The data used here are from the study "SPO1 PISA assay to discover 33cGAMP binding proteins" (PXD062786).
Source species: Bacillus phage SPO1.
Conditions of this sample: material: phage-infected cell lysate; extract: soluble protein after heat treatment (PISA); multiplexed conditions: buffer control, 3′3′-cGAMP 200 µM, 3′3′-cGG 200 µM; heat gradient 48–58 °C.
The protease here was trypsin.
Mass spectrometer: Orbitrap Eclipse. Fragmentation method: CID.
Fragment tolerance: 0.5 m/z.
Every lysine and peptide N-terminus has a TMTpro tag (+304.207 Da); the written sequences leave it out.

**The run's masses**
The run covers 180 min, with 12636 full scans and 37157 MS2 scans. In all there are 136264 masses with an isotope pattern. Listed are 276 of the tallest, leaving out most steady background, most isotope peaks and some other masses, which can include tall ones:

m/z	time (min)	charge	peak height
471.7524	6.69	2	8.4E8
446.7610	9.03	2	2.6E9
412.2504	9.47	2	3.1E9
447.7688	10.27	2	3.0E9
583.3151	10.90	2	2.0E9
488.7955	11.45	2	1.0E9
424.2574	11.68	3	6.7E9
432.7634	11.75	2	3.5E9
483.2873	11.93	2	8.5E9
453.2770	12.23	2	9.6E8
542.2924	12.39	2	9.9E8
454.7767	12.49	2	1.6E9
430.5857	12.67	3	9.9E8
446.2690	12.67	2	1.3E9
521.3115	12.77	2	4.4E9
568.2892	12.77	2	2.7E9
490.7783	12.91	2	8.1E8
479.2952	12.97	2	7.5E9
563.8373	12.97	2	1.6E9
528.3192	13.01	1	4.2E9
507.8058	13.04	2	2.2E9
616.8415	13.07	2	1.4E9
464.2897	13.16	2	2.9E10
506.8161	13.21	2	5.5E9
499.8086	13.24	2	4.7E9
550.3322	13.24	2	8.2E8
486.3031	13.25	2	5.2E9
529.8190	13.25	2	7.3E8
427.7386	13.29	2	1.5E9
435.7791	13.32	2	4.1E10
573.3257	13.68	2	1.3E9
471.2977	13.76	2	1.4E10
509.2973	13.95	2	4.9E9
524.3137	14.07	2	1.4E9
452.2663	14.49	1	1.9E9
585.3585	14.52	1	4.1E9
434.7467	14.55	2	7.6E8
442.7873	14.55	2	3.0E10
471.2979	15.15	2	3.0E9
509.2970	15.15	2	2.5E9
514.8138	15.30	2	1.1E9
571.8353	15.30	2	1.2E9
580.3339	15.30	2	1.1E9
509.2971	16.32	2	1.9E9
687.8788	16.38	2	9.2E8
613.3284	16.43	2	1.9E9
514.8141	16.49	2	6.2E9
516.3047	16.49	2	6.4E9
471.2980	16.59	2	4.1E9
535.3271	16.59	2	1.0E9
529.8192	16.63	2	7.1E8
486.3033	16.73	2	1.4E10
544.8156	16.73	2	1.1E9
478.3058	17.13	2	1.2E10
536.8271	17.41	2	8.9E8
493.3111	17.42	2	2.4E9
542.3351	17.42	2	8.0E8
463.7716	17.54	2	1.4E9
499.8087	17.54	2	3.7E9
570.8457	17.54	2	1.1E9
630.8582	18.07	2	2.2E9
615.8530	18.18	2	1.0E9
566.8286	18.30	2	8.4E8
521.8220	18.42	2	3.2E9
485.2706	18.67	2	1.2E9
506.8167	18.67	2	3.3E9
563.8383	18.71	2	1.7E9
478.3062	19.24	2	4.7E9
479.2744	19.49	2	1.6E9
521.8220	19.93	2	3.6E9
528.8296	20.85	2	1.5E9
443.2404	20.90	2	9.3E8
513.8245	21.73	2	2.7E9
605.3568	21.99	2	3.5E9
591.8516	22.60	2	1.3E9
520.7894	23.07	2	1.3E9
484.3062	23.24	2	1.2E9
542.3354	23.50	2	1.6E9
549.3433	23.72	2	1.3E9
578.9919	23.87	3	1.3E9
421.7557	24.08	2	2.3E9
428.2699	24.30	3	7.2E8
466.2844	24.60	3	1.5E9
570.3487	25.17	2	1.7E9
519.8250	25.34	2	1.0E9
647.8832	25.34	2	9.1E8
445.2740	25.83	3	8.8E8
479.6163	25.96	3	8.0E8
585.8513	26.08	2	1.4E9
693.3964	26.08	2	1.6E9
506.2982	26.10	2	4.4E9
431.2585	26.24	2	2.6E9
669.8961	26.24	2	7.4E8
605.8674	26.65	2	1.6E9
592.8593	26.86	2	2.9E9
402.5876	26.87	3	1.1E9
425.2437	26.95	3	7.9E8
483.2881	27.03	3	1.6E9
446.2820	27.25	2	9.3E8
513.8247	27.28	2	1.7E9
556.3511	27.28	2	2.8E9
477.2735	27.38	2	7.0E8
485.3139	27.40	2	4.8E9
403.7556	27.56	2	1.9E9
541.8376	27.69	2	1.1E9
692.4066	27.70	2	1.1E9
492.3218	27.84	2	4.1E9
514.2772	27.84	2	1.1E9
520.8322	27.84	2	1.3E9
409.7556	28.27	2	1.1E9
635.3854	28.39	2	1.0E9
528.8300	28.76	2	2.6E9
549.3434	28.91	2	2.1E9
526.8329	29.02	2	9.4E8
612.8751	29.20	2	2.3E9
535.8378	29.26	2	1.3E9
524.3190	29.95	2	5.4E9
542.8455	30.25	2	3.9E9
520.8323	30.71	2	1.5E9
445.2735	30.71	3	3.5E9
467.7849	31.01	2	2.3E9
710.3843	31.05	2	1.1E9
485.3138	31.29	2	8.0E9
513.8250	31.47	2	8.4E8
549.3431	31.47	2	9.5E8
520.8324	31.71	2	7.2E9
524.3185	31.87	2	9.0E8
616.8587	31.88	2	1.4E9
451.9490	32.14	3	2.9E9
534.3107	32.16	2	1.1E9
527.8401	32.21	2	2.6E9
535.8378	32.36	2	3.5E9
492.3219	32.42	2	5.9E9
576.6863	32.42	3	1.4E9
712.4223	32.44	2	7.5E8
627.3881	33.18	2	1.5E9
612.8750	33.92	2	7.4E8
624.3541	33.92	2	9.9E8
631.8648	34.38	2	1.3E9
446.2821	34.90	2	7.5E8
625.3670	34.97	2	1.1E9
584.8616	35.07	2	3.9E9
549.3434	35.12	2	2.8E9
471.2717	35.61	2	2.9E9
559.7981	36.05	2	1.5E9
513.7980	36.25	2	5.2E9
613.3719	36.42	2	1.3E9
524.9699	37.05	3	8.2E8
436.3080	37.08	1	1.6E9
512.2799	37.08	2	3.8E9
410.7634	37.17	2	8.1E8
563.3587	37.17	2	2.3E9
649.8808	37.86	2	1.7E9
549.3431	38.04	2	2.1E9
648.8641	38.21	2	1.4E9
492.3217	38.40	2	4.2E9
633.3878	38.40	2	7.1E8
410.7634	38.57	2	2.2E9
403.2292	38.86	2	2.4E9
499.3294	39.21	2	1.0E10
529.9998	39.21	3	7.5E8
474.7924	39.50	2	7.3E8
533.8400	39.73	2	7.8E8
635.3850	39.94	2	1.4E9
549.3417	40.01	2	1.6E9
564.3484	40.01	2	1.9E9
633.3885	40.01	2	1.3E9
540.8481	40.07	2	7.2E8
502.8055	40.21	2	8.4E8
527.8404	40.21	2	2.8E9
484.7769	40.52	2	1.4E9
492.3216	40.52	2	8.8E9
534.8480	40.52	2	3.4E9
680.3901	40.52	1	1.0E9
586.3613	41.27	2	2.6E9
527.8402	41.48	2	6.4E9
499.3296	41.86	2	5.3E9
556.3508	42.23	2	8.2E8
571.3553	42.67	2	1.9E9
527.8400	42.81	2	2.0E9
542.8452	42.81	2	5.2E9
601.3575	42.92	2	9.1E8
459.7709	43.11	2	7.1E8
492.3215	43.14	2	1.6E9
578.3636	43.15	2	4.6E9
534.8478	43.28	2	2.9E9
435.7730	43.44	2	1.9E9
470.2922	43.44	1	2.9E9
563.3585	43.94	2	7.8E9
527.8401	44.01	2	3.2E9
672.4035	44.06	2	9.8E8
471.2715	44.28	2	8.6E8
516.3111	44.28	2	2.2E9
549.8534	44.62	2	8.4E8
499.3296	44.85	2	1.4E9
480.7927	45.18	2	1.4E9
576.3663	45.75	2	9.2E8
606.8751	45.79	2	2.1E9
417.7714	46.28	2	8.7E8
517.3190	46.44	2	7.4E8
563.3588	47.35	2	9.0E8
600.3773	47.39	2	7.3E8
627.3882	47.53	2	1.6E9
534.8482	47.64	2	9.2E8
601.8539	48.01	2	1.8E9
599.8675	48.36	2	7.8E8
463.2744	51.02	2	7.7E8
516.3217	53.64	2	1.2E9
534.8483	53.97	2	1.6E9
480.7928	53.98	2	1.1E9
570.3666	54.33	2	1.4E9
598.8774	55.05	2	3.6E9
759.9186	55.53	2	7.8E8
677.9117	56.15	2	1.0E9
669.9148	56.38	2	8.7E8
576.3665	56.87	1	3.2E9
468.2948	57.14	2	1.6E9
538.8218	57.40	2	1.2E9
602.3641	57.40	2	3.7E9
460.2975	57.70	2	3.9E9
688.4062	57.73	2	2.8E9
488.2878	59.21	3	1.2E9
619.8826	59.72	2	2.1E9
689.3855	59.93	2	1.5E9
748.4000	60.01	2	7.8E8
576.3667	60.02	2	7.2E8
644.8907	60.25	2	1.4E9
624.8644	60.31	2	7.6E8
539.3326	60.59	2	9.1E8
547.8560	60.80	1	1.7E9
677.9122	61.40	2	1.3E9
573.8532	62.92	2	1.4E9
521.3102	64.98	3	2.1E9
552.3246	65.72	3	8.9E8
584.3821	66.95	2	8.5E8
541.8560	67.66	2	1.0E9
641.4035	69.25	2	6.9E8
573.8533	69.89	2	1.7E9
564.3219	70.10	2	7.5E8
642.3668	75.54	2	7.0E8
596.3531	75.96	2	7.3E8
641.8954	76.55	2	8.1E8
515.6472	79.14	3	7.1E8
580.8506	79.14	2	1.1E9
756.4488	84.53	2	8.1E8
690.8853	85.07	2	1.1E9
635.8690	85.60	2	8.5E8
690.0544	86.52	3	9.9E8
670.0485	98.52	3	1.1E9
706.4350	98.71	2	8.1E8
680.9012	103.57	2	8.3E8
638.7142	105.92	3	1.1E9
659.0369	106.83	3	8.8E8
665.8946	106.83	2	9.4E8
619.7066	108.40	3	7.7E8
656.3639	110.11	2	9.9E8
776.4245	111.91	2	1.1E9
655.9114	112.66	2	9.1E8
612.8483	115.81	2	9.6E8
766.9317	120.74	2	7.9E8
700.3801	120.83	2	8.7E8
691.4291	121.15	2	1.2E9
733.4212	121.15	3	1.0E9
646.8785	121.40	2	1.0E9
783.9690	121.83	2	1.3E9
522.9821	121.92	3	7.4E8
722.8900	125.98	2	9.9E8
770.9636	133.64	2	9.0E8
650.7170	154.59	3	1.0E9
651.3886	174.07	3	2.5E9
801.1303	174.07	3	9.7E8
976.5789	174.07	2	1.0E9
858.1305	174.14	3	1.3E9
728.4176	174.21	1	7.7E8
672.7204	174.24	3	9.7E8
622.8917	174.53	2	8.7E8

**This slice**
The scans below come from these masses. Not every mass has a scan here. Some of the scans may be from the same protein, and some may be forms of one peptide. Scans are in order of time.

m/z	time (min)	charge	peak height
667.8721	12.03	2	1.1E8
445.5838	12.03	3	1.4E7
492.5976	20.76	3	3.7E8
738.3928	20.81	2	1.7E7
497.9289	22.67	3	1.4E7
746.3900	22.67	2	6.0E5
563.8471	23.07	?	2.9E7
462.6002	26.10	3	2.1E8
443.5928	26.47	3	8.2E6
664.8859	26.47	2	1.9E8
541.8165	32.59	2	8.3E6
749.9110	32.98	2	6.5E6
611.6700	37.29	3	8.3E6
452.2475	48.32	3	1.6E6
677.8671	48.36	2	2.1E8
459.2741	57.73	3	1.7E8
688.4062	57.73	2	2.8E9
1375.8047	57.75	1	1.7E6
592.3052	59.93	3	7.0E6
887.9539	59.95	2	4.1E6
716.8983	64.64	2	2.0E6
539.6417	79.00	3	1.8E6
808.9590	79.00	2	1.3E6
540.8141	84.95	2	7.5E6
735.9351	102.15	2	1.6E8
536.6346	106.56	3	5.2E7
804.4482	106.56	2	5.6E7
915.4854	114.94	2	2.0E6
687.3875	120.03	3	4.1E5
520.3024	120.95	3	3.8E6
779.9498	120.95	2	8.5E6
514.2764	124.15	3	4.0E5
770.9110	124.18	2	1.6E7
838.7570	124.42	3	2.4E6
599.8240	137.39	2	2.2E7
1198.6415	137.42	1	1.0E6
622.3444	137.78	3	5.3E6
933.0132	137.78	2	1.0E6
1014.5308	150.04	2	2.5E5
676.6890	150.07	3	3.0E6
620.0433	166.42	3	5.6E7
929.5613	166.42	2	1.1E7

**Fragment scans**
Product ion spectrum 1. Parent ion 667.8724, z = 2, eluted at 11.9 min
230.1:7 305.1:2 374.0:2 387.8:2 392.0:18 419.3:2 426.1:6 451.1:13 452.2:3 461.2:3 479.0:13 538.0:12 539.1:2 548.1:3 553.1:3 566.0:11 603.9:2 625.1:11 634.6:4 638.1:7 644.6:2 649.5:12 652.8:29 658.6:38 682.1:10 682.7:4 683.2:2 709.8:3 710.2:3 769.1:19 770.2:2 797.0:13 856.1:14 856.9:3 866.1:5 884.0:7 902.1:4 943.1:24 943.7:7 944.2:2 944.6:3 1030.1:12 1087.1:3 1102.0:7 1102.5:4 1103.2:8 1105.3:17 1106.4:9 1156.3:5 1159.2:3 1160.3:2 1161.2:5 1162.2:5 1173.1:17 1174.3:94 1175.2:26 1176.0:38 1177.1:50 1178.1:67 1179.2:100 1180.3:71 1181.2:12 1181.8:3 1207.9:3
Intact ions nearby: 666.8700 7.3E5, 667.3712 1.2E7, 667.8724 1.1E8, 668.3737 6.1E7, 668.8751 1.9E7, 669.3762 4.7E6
Explained peaks: 451.1: y1+ | 625.1: y3+ | 682.1: y4+ | 769.1: y5+ | 943.1: y7+ | 392.0: b1+ | 479.0: b2+ | 566.0: b3+ | 548.1: b3-H2O+ | 866.1: b7-H2O+ | 538.0: y2+ or a3+ | 856.1: y6+ or a7+ | 658.6: p-H2O++ | 452.2: y1+ isotope | 770.2: y5+ isotope
Peptide matches: {"SSSSGSSK": "secure"}
From: Gp19.3 (19.3, B6V2R4)

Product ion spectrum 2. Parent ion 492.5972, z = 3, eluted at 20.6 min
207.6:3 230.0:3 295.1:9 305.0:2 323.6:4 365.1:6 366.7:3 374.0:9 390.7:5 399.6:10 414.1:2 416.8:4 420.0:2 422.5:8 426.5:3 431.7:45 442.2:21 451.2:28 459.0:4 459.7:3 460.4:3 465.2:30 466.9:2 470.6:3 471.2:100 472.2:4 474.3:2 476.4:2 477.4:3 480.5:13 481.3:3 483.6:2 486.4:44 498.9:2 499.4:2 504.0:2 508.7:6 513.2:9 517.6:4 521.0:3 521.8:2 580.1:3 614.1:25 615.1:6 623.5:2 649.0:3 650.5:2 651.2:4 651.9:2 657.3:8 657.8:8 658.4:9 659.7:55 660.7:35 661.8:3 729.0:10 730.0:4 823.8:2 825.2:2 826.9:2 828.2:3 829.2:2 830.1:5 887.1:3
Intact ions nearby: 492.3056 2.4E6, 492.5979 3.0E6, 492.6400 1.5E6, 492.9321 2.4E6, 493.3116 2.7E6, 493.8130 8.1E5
Explained peaks: 451.2: y1+ | 614.1: y2+ | 729.0: y3+ | 830.1: y4+ | 517.6: y6++ | 442.2: b1+ | 295.1: b2++ | 374.0: b4++ | 431.7: b5++ | 513.2: b6++ | 486.4: p-H2O+++ | 615.1: y2+ isotope | 730.0: y3+ isotope
Peptide matches: {"HM[+15.9949]GTDYK": "secure"}

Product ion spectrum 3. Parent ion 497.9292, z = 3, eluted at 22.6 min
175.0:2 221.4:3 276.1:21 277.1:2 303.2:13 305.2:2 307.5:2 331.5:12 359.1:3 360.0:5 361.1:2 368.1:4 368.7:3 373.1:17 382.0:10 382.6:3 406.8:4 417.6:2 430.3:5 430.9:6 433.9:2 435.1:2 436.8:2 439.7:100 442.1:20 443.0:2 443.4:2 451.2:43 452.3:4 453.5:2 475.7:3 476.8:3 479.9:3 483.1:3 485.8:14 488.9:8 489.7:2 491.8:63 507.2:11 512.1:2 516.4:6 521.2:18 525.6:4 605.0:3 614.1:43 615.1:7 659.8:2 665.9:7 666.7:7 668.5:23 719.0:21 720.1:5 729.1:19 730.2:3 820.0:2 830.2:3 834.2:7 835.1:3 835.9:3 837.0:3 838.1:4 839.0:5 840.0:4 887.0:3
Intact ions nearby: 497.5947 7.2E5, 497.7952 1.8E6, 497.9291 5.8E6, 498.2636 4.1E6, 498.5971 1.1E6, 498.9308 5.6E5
Relative to scan 2, the neutral mass is about 16.00 Da heavier. The peaks in common include scan 2's b1+, y1+, y2+, y3+ and y4+. Moved by the same mass, divided by the ion's charge: that scan's b2++ to 303.2, b4++ to 382.0, b5++ to 439.7, b6++ to 521.2, y6++ to 525.6.
Explained peaks: 451.2: y1+ | 614.1: y2+ | 729.1: y3+ | 830.2: y4+ | 525.6: y6++ | 442.1: b1+ | 605.0: b2+ | 303.2: b2++ | 331.5: b3++ | 382.0: b4++ | 439.7: b5++ | 521.2: b6++ | 373.1: b4-H2O++ | 491.8: p-H2O+++ | 443.0: b1+ isotope | 452.3: y1+ isotope | 615.1: y2+ isotope | 730.2: y3+ isotope
Peptide matches: {"HM[+31.9898]GTDYK": "probable"}

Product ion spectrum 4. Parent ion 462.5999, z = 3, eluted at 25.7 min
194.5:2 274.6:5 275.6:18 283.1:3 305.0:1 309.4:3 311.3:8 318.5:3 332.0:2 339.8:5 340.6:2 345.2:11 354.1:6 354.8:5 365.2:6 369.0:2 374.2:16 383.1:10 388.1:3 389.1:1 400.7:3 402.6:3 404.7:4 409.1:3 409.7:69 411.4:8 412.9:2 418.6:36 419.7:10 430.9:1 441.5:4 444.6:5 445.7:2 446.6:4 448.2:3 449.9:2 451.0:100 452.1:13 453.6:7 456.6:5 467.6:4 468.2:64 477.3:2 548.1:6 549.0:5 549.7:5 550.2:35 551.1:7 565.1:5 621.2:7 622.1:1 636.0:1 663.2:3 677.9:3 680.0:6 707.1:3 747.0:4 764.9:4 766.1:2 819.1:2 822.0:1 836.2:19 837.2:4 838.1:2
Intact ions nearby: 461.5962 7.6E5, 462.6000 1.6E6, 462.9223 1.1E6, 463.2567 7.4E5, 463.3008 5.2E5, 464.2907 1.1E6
Explained peaks: 451.0: y1+ | 550.2: y2+ | 275.6: y2++ | 621.2: y3+ | 383.1: b5++ | 836.2: b6+ | 418.6: b6++ | 468.2: b7++ | 374.2: b5-H2O++ | 409.7: b6-H2O++ | 452.1: y1+ isotope | 551.1: y2+ isotope | 622.1: y3+ isotope | 837.2: b6+ isotope
Peptide matches: {"GDNSSAVK": "favoured"}
From: Gp19.3 (19.3, B6V2R4), if the peptide is right

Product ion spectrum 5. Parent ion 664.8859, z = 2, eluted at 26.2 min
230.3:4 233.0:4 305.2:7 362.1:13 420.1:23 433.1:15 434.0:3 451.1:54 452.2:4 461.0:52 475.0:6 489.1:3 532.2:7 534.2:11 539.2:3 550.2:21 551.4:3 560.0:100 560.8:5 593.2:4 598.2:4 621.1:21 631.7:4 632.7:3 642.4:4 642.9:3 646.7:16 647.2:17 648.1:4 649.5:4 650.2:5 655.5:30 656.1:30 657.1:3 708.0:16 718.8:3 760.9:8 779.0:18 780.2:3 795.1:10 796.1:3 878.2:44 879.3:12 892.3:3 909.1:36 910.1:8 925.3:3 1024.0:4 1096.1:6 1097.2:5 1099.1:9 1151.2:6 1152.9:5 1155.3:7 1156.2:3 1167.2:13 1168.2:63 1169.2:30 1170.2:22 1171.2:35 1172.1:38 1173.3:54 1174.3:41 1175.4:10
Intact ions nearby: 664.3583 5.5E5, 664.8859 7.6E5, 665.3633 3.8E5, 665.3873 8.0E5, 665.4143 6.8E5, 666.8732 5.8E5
Explained peaks: 451.1: y1+ | 550.2: y2+ | 795.1: y5+ | 909.1: y6+ | 420.1: b1+ | 534.2: b2+ | 779.0: b5+ | 878.2: b6+ | 433.1: y1-H2O+ | 532.2: y2-H2O+ | 892.3: y6-NH3+ | 593.2: a3+ | 621.1: y3+ or b3+ | 708.0: b4+ or y4+ | 655.5: p-H2O++ | 452.2: y1+ isotope | 551.4: y2+ isotope | 796.1: y5+ isotope | 879.3: b6+ isotope | 910.1: y6+ isotope
Peptide matches: {"DNSSAVK": "probable"}
From: Gp19.3 (19.3, B6V2R4)

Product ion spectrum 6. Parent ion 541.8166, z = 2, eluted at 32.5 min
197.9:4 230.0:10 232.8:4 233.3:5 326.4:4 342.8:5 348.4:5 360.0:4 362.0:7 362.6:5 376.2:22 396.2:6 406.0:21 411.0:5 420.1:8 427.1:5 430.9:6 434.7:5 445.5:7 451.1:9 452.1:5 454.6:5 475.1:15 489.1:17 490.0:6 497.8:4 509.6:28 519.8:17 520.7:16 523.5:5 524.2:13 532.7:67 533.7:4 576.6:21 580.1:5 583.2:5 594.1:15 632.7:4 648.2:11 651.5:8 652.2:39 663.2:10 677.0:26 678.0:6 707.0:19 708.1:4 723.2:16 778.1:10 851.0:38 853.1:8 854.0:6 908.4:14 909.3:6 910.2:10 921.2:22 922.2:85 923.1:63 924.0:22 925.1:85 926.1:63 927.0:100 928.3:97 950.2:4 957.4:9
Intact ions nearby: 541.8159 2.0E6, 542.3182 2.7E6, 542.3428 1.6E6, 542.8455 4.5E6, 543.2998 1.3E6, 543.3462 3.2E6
Explained peaks: 360.0: y3+ | 430.9: y4+ | 594.1: y5+ | 707.0: y6+ | 376.2: b1+ | 489.1: b2+ | 652.2: b3+ | 723.2: b4+ | 908.4: b6+ | 532.7: p-H2O++ | 490.0: b2+ isotope | 708.1: y6+ isotope | 909.3: b6+ isotope
Peptide matches: {"ALYAQGR": "secure"}
From: Gp19.3 (19.3, B6V2R4)

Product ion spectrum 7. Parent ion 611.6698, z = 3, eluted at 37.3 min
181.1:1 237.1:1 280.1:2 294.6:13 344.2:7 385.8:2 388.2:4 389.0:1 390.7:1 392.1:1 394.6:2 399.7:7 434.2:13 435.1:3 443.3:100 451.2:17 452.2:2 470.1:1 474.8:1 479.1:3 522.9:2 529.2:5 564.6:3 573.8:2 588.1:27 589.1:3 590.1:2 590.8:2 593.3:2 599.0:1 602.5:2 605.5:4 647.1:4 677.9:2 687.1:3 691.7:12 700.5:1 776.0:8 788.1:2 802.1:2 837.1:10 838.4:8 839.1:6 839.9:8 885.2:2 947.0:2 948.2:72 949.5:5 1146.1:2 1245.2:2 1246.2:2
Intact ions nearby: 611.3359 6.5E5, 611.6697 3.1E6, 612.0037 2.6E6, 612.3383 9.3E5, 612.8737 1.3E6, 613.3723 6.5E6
Explained peaks: 451.2: y1+ | 588.1: y2+ | 294.6: y2++ | 687.1: y3+ | 344.2: y3++ | 788.1: y4+ | 885.2: y5+ | 443.3: y5++ | 529.2: y7++ | 479.1: b2+ | 647.1: b4+ | 776.0: b5+ | 948.2: b7+ | 691.7: b11++ | 564.6: b9-H2O++ | 434.2: y1-NH3+ or y5-H2O++ | 605.5: p-H2O+++ | 452.2: y1+ isotope | 589.1: y2+ isotope
Peptide matches: {"SSPAEGDPTVHK": "secure"}

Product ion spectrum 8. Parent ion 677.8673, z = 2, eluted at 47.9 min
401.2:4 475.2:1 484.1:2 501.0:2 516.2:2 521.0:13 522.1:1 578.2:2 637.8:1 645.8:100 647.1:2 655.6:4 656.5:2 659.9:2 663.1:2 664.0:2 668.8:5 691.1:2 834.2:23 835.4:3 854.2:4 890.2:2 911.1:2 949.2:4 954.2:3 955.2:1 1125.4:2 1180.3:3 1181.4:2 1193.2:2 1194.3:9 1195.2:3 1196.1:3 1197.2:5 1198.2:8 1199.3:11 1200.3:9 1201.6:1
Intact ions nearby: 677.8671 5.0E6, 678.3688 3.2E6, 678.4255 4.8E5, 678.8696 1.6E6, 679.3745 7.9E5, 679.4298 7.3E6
Explained peaks: 664.0: y6+ | 834.2: y8+ | 949.2: y9+ | 521.0: b2+ | 578.2: b3+ | 691.1: b4+ | 854.2: b5+ | 1180.3: b9+ | 484.1: y5-NH3+ | 663.1: a4+ | 668.8: p-H2O++ | 522.1: b2+ isotope | 835.4: y8+ isotope | 1181.4: b9+ isotope
Peptide matches: {"TDGIYGPATR": "secure"}
From: Gp19.3 (19.3, B6V2R4)

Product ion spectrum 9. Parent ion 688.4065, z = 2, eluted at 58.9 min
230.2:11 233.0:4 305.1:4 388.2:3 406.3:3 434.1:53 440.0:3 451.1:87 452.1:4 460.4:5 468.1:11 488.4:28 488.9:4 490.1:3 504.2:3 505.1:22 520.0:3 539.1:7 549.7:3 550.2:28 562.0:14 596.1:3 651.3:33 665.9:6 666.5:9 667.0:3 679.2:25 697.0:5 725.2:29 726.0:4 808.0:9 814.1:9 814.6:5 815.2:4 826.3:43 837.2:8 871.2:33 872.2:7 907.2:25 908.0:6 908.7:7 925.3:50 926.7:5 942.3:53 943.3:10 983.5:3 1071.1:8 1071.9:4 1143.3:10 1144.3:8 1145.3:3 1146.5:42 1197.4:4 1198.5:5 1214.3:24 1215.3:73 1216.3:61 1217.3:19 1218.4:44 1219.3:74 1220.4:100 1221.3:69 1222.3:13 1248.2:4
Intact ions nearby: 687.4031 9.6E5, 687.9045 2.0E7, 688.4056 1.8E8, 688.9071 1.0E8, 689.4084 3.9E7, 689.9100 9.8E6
Explained peaks: 451.1: y1+ | 550.2: y2+ | 651.3: y3+ | 871.2: y5+ | 942.3: y6+ | 434.1: b1+ | 505.1: b2+ | 562.0: b3+ | 725.2: b4+ | 826.3: b5+ | 925.3: b6+ | 907.2: b6-H2O+ | 679.2: p-H2O++ | 452.1: y1+ isotope | 872.2: y5+ isotope | 943.3: y6+ isotope
Peptide matches: {"EAGYTVK": "probable"}
From: Gp19.3 (19.3, B6V2R4)

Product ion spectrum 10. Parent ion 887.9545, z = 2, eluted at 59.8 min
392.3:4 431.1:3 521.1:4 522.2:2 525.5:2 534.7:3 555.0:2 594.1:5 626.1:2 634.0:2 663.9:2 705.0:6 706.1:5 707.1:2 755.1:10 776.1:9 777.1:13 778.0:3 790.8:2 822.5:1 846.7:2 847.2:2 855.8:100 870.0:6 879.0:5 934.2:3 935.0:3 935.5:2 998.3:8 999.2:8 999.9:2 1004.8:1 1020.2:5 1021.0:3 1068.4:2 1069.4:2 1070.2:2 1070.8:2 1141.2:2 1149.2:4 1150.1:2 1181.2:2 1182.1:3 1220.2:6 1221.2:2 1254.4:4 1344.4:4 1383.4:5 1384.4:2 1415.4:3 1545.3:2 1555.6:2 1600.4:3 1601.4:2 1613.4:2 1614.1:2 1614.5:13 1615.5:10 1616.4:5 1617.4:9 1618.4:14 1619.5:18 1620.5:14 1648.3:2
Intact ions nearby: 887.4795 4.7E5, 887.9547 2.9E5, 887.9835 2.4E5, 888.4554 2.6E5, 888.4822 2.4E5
Compared with scan 6, this peptide measures about 692.28 Da heavier. The peaks in common include that scan's y4+ and y5+. Shifted by that mass: scan 6's b1+ to 1068.4 (b7+ here), b2+ to 1181.2 (b8+ here), b3+ to 1344.4 (b9+ here), b4+ to 1415.4 (b10+ here), b6+ to 1600.4 (b12+ here).
Explained peaks: 431.1: y4+ | 594.1: y5+ | 1020.2: y9+ | 1149.2: y10+ | 1220.2: y11+ | 1383.4: y12+ | 555.0: b2+ | 626.1: b3+ | 755.1: b4+ | 1068.4: b7+ | 1181.2: b8+ | 1344.4: b9+ | 1415.4: b10+ | 1600.4: b12+ | 1021.0: y9+ isotope | 1069.4: b7+ isotope | 1150.1: y10+ isotope | 1221.2: y11+ isotope | 1384.4: y12+ isotope | 1601.4: b12+ isotope
Peptide matches: {"SYAEQNALYAQGR": "probable"}
From: Gp19.3 (19.3, B6V2R4)

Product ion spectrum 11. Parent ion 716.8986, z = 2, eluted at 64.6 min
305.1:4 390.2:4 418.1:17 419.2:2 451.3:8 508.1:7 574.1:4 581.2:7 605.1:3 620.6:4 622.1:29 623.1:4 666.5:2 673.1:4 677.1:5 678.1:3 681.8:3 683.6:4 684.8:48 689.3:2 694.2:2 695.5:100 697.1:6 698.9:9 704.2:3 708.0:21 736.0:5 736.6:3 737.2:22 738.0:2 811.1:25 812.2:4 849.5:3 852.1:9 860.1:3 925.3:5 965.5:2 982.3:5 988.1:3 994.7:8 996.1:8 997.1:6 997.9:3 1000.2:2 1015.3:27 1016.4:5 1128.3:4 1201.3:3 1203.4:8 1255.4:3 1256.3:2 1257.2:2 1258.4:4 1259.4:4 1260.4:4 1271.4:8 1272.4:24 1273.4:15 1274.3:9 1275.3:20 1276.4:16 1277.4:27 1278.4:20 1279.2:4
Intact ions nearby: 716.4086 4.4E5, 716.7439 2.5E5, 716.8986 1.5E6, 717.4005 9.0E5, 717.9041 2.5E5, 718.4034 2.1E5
Explained peaks: 451.3: y1+ | 622.1: y3+ | 737.2: y4+ | 852.1: y5+ | 1015.3: y6+ | 418.1: b1+ | 581.2: b2+ | 811.1: b4+ | 925.3: b5+ | 982.3: b6+ | 605.1: y3-NH3+ | 390.2: a1+ | 708.0: p-H2O++ | 419.2: b1+ isotope | 623.1: y3+ isotope | 738.0: y4+ isotope | 812.2: b4+ isotope | 1016.4: y6+ isotope
Peptide matches: {"LYDDNGK": "secure"}
From: Gp19.3 (19.3, B6V2R4)

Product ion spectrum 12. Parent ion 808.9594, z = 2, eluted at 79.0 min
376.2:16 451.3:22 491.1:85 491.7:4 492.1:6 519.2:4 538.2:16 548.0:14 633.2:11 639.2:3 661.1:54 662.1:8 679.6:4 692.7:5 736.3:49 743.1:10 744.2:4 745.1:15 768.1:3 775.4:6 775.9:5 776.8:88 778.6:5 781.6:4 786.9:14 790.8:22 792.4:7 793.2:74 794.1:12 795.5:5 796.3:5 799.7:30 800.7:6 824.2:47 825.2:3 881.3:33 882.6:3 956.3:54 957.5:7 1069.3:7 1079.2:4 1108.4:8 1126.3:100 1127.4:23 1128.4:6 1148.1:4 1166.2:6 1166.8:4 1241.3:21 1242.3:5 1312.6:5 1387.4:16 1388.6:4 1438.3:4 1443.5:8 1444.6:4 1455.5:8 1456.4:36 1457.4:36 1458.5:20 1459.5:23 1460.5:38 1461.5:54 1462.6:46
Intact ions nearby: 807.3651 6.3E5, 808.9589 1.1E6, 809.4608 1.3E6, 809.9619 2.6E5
Explained peaks: 451.3: y1+ | 538.2: y2+ | 639.2: y3+ | 736.3: y4+ | 793.2: y5+ | 956.3: y6+ | 1069.3: y7+ | 1126.3: y8+ | 1241.3: y9+ | 376.2: b1+ | 491.1: b2+ | 548.0: b3+ | 661.1: b4+ | 824.2: b5+ | 881.3: b6+ | 1079.2: b8+ | 775.4: y5-H2O+ | 1108.4: y8-H2O+ | 633.2: a4+ | 796.3: a5+ | 799.7: p-H2O++ | 662.1: b4+ isotope | 794.1: y5+ isotope | 825.2: b5+ isotope | 957.5: y6+ isotope | 1127.4: y8+ isotope | 1242.3: y9+ isotope
Peptide matches: {"ADGLYGPTSK": "secure"}
From: Gp19.3 (19.3, B6V2R4)

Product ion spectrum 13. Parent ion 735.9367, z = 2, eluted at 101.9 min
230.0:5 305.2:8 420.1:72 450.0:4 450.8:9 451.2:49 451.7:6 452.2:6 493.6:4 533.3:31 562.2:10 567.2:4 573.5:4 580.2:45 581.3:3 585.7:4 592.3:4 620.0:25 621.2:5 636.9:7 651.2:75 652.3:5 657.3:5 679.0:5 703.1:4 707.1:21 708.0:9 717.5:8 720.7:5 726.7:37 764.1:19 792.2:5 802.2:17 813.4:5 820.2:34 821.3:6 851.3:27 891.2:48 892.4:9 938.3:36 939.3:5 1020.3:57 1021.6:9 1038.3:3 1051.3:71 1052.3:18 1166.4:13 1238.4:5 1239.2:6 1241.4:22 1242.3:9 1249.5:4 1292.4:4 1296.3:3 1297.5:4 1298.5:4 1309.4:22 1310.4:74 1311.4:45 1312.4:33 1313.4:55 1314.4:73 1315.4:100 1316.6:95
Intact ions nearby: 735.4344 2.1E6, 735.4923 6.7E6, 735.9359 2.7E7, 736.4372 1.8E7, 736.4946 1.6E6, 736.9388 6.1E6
Explained peaks: 451.2: y1+ | 580.2: y2+ | 651.2: y3+ | 764.1: y4+ | 851.3: y5+ | 938.3: y6+ | 1051.3: y7+ | 420.1: b1+ | 533.3: b2+ | 620.0: b3+ | 707.1: b4+ | 820.2: b5+ | 891.2: b6+ | 1020.3: b7+ | 562.2: y2-H2O+ | 802.2: b5-H2O+ | 592.3: a3+ | 792.2: a5+ | 726.7: p-H2O++ | 581.3: y2+ isotope | 621.2: b3+ isotope | 652.3: y3+ isotope | 708.0: b4+ isotope | 821.3: b5+ isotope | 892.4: b6+ isotope | 939.3: y6+ isotope | 1052.3: y7+ isotope
Peptide matches: {"DLSSLAEK": "secure"}

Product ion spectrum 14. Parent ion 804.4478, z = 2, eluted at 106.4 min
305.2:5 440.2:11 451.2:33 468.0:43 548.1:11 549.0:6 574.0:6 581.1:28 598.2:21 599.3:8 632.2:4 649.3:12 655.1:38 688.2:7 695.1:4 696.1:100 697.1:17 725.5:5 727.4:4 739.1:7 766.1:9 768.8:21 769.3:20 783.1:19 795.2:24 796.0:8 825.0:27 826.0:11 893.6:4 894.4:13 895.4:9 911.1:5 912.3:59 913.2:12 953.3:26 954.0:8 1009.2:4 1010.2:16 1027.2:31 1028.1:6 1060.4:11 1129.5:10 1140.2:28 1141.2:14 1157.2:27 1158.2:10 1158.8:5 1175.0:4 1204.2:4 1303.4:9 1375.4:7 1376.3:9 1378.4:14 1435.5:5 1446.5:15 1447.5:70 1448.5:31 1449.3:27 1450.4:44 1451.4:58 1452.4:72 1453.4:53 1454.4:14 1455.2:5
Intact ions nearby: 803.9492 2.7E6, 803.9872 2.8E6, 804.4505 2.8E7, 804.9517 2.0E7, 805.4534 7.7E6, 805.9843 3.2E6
Explained peaks: 451.2: y1+ | 598.2: y2+ | 655.1: y3+ | 783.1: y4+ | 912.3: y5+ | 1027.2: y6+ | 468.0: b1+ | 581.1: b2+ | 696.1: b3+ | 825.0: b4+ | 953.3: b5+ | 1010.2: b6+ | 1157.2: b7+ | 766.1: y4-NH3+ | 1009.2: y6-H2O+ | 440.2: a1+ | 1140.2: y7+ or b7-NH3+ | 795.2: p-H2O++ | 599.3: y2+ isotope | 697.1: b3+ isotope | 826.0: b4+ isotope | 913.2: y5+ isotope | 1028.1: y6+ isotope | 1158.2: b7+ isotope
Peptide matches: {"YLDEQGFK": "secure"}

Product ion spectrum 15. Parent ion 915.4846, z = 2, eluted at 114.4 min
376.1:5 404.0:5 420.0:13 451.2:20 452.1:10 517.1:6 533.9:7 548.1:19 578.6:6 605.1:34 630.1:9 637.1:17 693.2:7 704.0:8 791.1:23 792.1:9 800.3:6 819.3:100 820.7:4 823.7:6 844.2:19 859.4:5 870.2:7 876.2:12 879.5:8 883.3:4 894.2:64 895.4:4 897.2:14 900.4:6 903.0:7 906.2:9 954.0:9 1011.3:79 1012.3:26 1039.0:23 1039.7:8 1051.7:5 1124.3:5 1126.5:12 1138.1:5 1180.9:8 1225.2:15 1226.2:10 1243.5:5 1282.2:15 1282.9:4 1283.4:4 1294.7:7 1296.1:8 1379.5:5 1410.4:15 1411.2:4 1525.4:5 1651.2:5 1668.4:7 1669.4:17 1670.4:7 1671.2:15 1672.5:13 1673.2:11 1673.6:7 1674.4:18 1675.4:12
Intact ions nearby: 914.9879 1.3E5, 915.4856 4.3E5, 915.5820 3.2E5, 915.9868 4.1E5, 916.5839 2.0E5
Explained peaks: 451.2: y1+ | 548.1: y2+ | 605.1: y3+ | 791.1: y4+ | 1011.3: y6+ | 1126.5: y7+ | 1410.4: y10+ | 420.0: b1+ | 533.9: b2+ | 704.0: b4+ | 819.3: b5+ | 876.2: b6+ | 1225.2: b8+ | 1282.2: b9+ | 1379.5: b10+ | 517.1: b2-NH3+ | 906.2: p-H2O++ | 792.1: y4+ isotope | 1012.3: y6+ isotope | 1226.2: b8+ isotope | 1411.2: y10+ isotope
Peptide matches: {"N[+0.9840]NGIDGYWGPK": "uncertain", "NN[+0.9840]GIDGYWGPK": "uncertain"}
From: Gp19.3 (19.3, B6V2R4)

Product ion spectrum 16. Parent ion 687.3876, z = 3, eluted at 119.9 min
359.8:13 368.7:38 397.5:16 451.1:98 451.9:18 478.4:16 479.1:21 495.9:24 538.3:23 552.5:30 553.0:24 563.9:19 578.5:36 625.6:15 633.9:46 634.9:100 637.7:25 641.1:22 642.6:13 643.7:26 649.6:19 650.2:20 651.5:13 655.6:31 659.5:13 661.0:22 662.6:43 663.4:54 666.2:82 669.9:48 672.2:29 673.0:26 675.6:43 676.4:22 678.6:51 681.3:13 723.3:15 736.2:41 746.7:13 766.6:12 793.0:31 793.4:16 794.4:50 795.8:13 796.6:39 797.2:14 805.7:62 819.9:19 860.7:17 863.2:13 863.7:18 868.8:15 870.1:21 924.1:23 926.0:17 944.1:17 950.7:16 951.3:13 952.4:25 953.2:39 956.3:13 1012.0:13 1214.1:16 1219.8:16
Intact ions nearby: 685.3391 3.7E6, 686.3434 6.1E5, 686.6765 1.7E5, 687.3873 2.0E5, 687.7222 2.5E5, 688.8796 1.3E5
Against scan 12, this peptide measures about 443.24 Da heavier. The peaks in common include scan 12's y1+, y2+, y4+, y5+ and y6+.
Explained peaks: 451.1: y1+ | 538.3: y2+ | 736.2: y4+ | 368.7: y4++ | 793.0: y5+ | 956.3: y6+ | 563.9: y8++ | 552.5: b9++ | 662.6: b11++ | 805.7: b14++ | 681.3: p-H2O+++
Peptide matches: {"SVGISADGLYGPTSK": "probable"}
From: Gp19.3 (19.3, B6V2R4)

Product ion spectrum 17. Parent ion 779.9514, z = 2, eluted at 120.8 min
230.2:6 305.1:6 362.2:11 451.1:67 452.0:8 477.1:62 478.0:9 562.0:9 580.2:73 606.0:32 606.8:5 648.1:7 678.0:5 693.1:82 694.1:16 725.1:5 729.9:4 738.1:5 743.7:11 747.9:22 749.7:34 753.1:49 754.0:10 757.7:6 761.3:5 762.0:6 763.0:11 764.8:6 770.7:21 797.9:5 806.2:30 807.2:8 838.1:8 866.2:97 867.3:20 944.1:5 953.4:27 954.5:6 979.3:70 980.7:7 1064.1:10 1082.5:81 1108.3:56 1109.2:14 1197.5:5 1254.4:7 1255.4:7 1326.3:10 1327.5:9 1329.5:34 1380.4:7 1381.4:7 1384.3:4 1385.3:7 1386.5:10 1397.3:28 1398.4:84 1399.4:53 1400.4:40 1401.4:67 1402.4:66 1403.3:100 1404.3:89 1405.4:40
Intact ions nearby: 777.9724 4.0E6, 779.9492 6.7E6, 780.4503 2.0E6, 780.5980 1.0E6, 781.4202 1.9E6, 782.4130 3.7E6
Explained peaks: 451.1: y1+ | 580.2: y2+ | 693.1: y3+ | 806.2: y4+ | 953.4: y5+ | 1082.5: y6+ | 1197.5: y7+ | 362.2: b1+ | 477.1: b2+ | 606.0: b3+ | 753.1: b4+ | 866.2: b5+ | 979.3: b6+ | 1108.3: b7+ | 562.0: y2-H2O+ | 725.1: a4+ | 770.7: p-H2O++ | 452.0: y1+ isotope | 478.0: b2+ isotope | 606.8: b3+ isotope | 694.1: y3+ isotope | 754.0: b4+ isotope | 807.2: y4+ isotope | 867.3: b5+ isotope | 954.5: y5+ isotope | 1109.2: b7+ isotope
Peptide matches: {"GDEFIIEK": "secure"}

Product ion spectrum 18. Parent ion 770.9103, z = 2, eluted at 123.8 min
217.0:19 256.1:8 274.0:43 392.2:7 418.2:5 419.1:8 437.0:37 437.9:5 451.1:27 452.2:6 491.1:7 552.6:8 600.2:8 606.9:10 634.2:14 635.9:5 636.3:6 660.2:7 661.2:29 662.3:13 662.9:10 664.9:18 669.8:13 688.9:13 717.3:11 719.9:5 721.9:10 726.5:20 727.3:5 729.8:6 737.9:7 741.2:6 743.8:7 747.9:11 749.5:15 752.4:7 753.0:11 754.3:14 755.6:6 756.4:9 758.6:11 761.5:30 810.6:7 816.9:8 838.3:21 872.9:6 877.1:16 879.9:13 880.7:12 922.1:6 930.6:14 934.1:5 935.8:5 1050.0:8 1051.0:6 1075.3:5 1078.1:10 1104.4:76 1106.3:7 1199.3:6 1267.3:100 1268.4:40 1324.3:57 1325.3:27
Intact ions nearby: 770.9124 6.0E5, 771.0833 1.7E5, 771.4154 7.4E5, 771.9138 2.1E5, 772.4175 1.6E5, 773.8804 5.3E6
Relative to scan 16, this peptide measures about 519.33 Da lighter. Moved by the same mass: that scan's y4+ to 217.0 (y2+ here), y5+ to 274.0 (y3+ here), y6+ to 437.0 (y4+ here).
Explained peaks: 217.0: y2+ | 274.0: y3+ | 437.0: y4+ | 606.9: y6+ | 721.9: y7+ | 392.2: b1+ | 491.1: b2+ | 661.2: b4+ | 1104.4: b9+ | 1267.3: b10+ | 1324.3: b11+ | 256.1: y3-H2O+ | 419.1: y4-H2O+ | 761.5: p-H2O++ | 437.9: y4+ isotope | 662.3: b4+ isotope | 1268.4: b10+ isotope | 1325.3: b11+ isotope
Peptide matches: {"SVGISADGLYGPT": "secure"}
From: Gp19.3 (19.3, B6V2R4)

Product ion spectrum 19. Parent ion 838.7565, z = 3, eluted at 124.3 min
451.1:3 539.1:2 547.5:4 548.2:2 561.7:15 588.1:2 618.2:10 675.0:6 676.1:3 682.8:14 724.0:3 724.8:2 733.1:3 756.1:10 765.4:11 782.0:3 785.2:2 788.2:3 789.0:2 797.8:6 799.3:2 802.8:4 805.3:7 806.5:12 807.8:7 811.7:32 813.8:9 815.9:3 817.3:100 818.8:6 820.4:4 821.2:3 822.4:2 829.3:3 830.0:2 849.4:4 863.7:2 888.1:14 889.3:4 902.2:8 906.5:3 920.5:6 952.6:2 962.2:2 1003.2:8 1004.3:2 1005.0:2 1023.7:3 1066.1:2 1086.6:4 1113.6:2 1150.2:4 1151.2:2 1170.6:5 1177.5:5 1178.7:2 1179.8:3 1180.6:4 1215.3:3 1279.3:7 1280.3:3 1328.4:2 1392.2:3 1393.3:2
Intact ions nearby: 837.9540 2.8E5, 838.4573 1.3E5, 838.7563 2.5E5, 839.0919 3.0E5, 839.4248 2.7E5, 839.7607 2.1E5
Explained peaks: 588.1: y5+ | 675.0: y6+ | 788.2: y7+ | 902.2: y9+ | 1003.2: y10+ | 1150.2: y11+ | 1279.3: y12+ | 765.4: y14++ | 813.8: y15++ | 539.1: b2+ | 817.3: b4+ | 888.1: b5+ | 561.7: b7++ | 618.2: b8++ | 682.8: b9++ | 806.5: b11++ | 863.7: b13++ | 756.1: b10++ or y14-H2O++ | 676.1: y6+ isotope | 789.0: y7+ isotope | 889.3: b5+ isotope | 1004.3: y10+ isotope | 1151.2: y11+ isotope | 1280.3: y12+ isotope
Peptide matches: {"SFYDAPHLEM[+15.9949]TGGLSTAQLR": "secure"}
From: Gp19.3 (19.3, B6V2R4)

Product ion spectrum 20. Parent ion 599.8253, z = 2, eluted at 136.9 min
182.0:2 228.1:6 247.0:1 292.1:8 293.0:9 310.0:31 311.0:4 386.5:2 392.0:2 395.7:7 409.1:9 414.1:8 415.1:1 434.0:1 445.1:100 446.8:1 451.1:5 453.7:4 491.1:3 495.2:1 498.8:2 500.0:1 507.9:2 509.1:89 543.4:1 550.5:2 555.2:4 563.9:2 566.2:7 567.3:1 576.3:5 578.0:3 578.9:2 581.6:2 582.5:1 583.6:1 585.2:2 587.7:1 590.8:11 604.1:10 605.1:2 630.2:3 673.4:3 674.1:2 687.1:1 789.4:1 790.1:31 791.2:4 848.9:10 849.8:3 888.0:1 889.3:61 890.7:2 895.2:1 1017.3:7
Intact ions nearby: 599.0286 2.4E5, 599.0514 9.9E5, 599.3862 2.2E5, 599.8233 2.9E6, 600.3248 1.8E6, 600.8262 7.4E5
Explained peaks: 182.0: y1+ | 310.0: y2+ | 409.1: y3+ | 491.1: b2+ | 604.1: b3+ | 790.1: b4+ | 889.3: b5+ | 1017.3: b6+ | 292.1: y2-H2O+ | 293.0: y2-NH3+ | 578.0: y4-NH3+ | 576.3: a3+ | 590.8: p-H2O++ | 605.1: b3+ isotope | 791.2: b4+ isotope
Peptide matches: {"EGIWVQY": "secure"}
From: Gp19.3 (19.3, B6V2R4)

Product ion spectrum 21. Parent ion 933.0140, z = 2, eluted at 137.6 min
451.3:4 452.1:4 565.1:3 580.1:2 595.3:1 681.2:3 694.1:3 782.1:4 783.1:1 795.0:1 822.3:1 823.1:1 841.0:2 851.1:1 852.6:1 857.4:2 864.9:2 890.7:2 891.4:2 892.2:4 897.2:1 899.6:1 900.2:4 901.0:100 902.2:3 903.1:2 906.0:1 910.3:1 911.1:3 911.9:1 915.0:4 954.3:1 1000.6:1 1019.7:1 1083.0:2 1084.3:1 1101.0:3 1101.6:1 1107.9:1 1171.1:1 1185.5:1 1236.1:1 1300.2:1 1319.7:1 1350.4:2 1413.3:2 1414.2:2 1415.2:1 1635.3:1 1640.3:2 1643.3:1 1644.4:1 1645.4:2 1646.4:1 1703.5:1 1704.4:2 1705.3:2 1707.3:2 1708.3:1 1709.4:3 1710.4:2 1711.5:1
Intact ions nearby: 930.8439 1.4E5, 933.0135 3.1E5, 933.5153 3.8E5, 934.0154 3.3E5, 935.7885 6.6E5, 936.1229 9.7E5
Explained peaks: 451.3: y1+ | 580.1: y2+ | 681.2: y3+ | 782.1: y4+ | 911.1: y5+ | 565.1: b2+ | 694.1: b3+ | 1414.2: b9+ | 783.1: y4+ isotope | 1415.2: b9+ isotope
Peptide matches: {"FIEM[+15.9949]IETTEK": "probable"}

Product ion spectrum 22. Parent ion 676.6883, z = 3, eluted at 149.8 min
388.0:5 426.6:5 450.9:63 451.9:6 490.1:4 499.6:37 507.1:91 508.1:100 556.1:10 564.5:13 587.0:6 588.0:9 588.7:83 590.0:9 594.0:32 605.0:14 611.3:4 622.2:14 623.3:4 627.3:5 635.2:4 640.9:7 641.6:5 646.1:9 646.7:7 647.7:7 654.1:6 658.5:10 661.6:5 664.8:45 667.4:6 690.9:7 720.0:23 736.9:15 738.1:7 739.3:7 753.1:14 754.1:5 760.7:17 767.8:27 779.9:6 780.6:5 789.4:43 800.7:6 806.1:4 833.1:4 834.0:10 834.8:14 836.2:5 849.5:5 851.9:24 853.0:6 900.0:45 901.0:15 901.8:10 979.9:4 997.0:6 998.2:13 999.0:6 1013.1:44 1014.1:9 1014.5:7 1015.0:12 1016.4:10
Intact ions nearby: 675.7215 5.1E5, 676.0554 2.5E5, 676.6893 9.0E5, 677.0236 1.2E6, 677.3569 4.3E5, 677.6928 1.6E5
Against scan 11, the neutral mass is about 595.26 Da heavier. Shared peaks include that scan's y1+, y3+ and y4+. Moved by the same mass: scan 11's b1+ to 1013.1 (b6+ here).
Explained peaks: 450.9: y1+ | 622.2: y3+ | 736.9: y4+ | 564.5: y7++ | 590.0: b3+ | 753.1: b4+ | 900.0: b5+ | 1013.1: b6+ | 507.1: b6++ | 588.7: b7++ | 646.1: b8++ | 760.7: b10++ | 789.4: b11++ | 605.0: y3-NH3+ | 834.0: y5-H2O+ | 508.1: y2+ or y6++ | 720.0: y4-NH3+ or y9++ | 451.9: y1+ isotope | 623.3: y3+ isotope | 738.1: y4+ isotope | 754.1: b4+ isotope | 901.0: b5+ isotope | 1014.1: b6+ isotope
Peptide matches: {"AVDYFLYDDNGK": "secure"}
From: Gp19.3 (19.3, B6V2R4)

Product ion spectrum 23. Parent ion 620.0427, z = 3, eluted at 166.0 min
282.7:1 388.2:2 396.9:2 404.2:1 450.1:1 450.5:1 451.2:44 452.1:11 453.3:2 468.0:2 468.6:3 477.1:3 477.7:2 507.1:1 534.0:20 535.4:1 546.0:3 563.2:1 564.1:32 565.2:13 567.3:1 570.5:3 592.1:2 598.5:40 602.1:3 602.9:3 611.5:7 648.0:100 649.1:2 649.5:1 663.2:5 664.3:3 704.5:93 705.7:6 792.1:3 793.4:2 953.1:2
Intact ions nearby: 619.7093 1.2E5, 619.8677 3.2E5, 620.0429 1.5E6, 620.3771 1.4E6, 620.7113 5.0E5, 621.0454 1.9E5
Explained peaks: 451.2: y1+ | 564.1: y2+ | 663.2: y3+ | 792.1: y4+ | 477.1: b6++ | 534.0: b7++ | 598.5: b8++ | 648.0: b9++ | 704.5: b10++ | 468.0: b6-H2O++ | 452.1: y1+ isotope | 565.2: y2+ isotope
Peptide matches: {"VVYESAIEVIK": "secure"}
From: Gp19.3 (19.3, B6V2R4)

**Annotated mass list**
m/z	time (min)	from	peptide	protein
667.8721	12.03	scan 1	SSSSGSSK	Gp19.3 (B6V2R4)
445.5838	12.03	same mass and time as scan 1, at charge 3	SSSSGSSK	Gp19.3 (B6V2R4)
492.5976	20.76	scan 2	HM[+15.9949]GTDYK	-
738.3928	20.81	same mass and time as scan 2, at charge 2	HM[+15.9949]GTDYK	-
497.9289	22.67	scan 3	HM[+31.9898]GTDYK	-
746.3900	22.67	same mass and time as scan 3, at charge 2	HM[+31.9898]GTDYK	-
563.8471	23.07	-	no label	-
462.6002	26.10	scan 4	GDNSSAVK (uncertain)	Gp19.3 (B6V2R4), if the peptide is right
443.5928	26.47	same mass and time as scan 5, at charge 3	DNSSAVK	Gp19.3 (B6V2R4)
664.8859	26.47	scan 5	DNSSAVK	Gp19.3 (B6V2R4)
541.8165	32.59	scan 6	ALYAQGR	Gp19.3 (B6V2R4)
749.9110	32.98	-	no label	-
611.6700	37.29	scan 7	SSPAEGDPTVHK	-
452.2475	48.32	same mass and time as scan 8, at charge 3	TDGIYGPATR	Gp19.3 (B6V2R4)
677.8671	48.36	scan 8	TDGIYGPATR	Gp19.3 (B6V2R4)
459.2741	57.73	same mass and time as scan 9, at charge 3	EAGYTVK	Gp19.3 (B6V2R4)
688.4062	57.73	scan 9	EAGYTVK	Gp19.3 (B6V2R4)
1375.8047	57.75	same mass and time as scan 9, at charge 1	EAGYTVK	Gp19.3 (B6V2R4)
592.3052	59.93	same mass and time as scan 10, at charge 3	SYAEQNALYAQGR	Gp19.3 (B6V2R4)
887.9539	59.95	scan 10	SYAEQNALYAQGR	Gp19.3 (B6V2R4)
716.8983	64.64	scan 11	LYDDNGK	Gp19.3 (B6V2R4)
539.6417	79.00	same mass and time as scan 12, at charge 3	ADGLYGPTSK	Gp19.3 (B6V2R4)
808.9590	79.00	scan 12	ADGLYGPTSK	Gp19.3 (B6V2R4)
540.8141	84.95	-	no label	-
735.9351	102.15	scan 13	DLSSLAEK	-
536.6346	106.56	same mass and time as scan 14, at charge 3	YLDEQGFK	-
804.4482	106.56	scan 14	YLDEQGFK	-
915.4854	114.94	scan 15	N[+0.9840]NGIDGYWGPK (site uncertain)	Gp19.3 (B6V2R4)
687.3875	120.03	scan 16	SVGISADGLYGPTSK	Gp19.3 (B6V2R4)
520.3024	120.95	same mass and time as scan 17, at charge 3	GDEFIIEK	-
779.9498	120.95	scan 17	GDEFIIEK	-
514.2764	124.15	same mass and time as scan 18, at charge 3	SVGISADGLYGPT	Gp19.3 (B6V2R4)
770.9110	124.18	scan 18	SVGISADGLYGPT	Gp19.3 (B6V2R4)
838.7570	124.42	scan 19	SFYDAPHLEM[+15.9949]TGGLSTAQLR	Gp19.3 (B6V2R4)
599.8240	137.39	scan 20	EGIWVQY	Gp19.3 (B6V2R4)
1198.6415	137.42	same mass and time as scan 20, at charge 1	EGIWVQY	Gp19.3 (B6V2R4)
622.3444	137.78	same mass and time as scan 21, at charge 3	FIEM[+15.9949]IETTEK	-
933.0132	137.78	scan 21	FIEM[+15.9949]IETTEK	-
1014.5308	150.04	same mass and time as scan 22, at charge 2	AVDYFLYDDNGK	Gp19.3 (B6V2R4)
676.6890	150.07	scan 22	AVDYFLYDDNGK	Gp19.3 (B6V2R4)
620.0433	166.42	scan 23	VVYESAIEVIK	Gp19.3 (B6V2R4)
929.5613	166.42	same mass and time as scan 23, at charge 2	VVYESAIEVIK	Gp19.3 (B6V2R4)

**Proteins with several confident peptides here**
- Scans 1, 5, 6, 8, 9, 10, 11, 12, 15, 16, 18, 19, 20, 22 and 23: 15 peptides of Gp19.3 (19.3, B6V2R4). These scans cover residues 26-36, 41-47, 53-65, 87-98, 127-146, 168-175, 183-189, 223-237, 292-302, 319-328 and 337-343 of its 343 residues. Scan 4 may belong here too.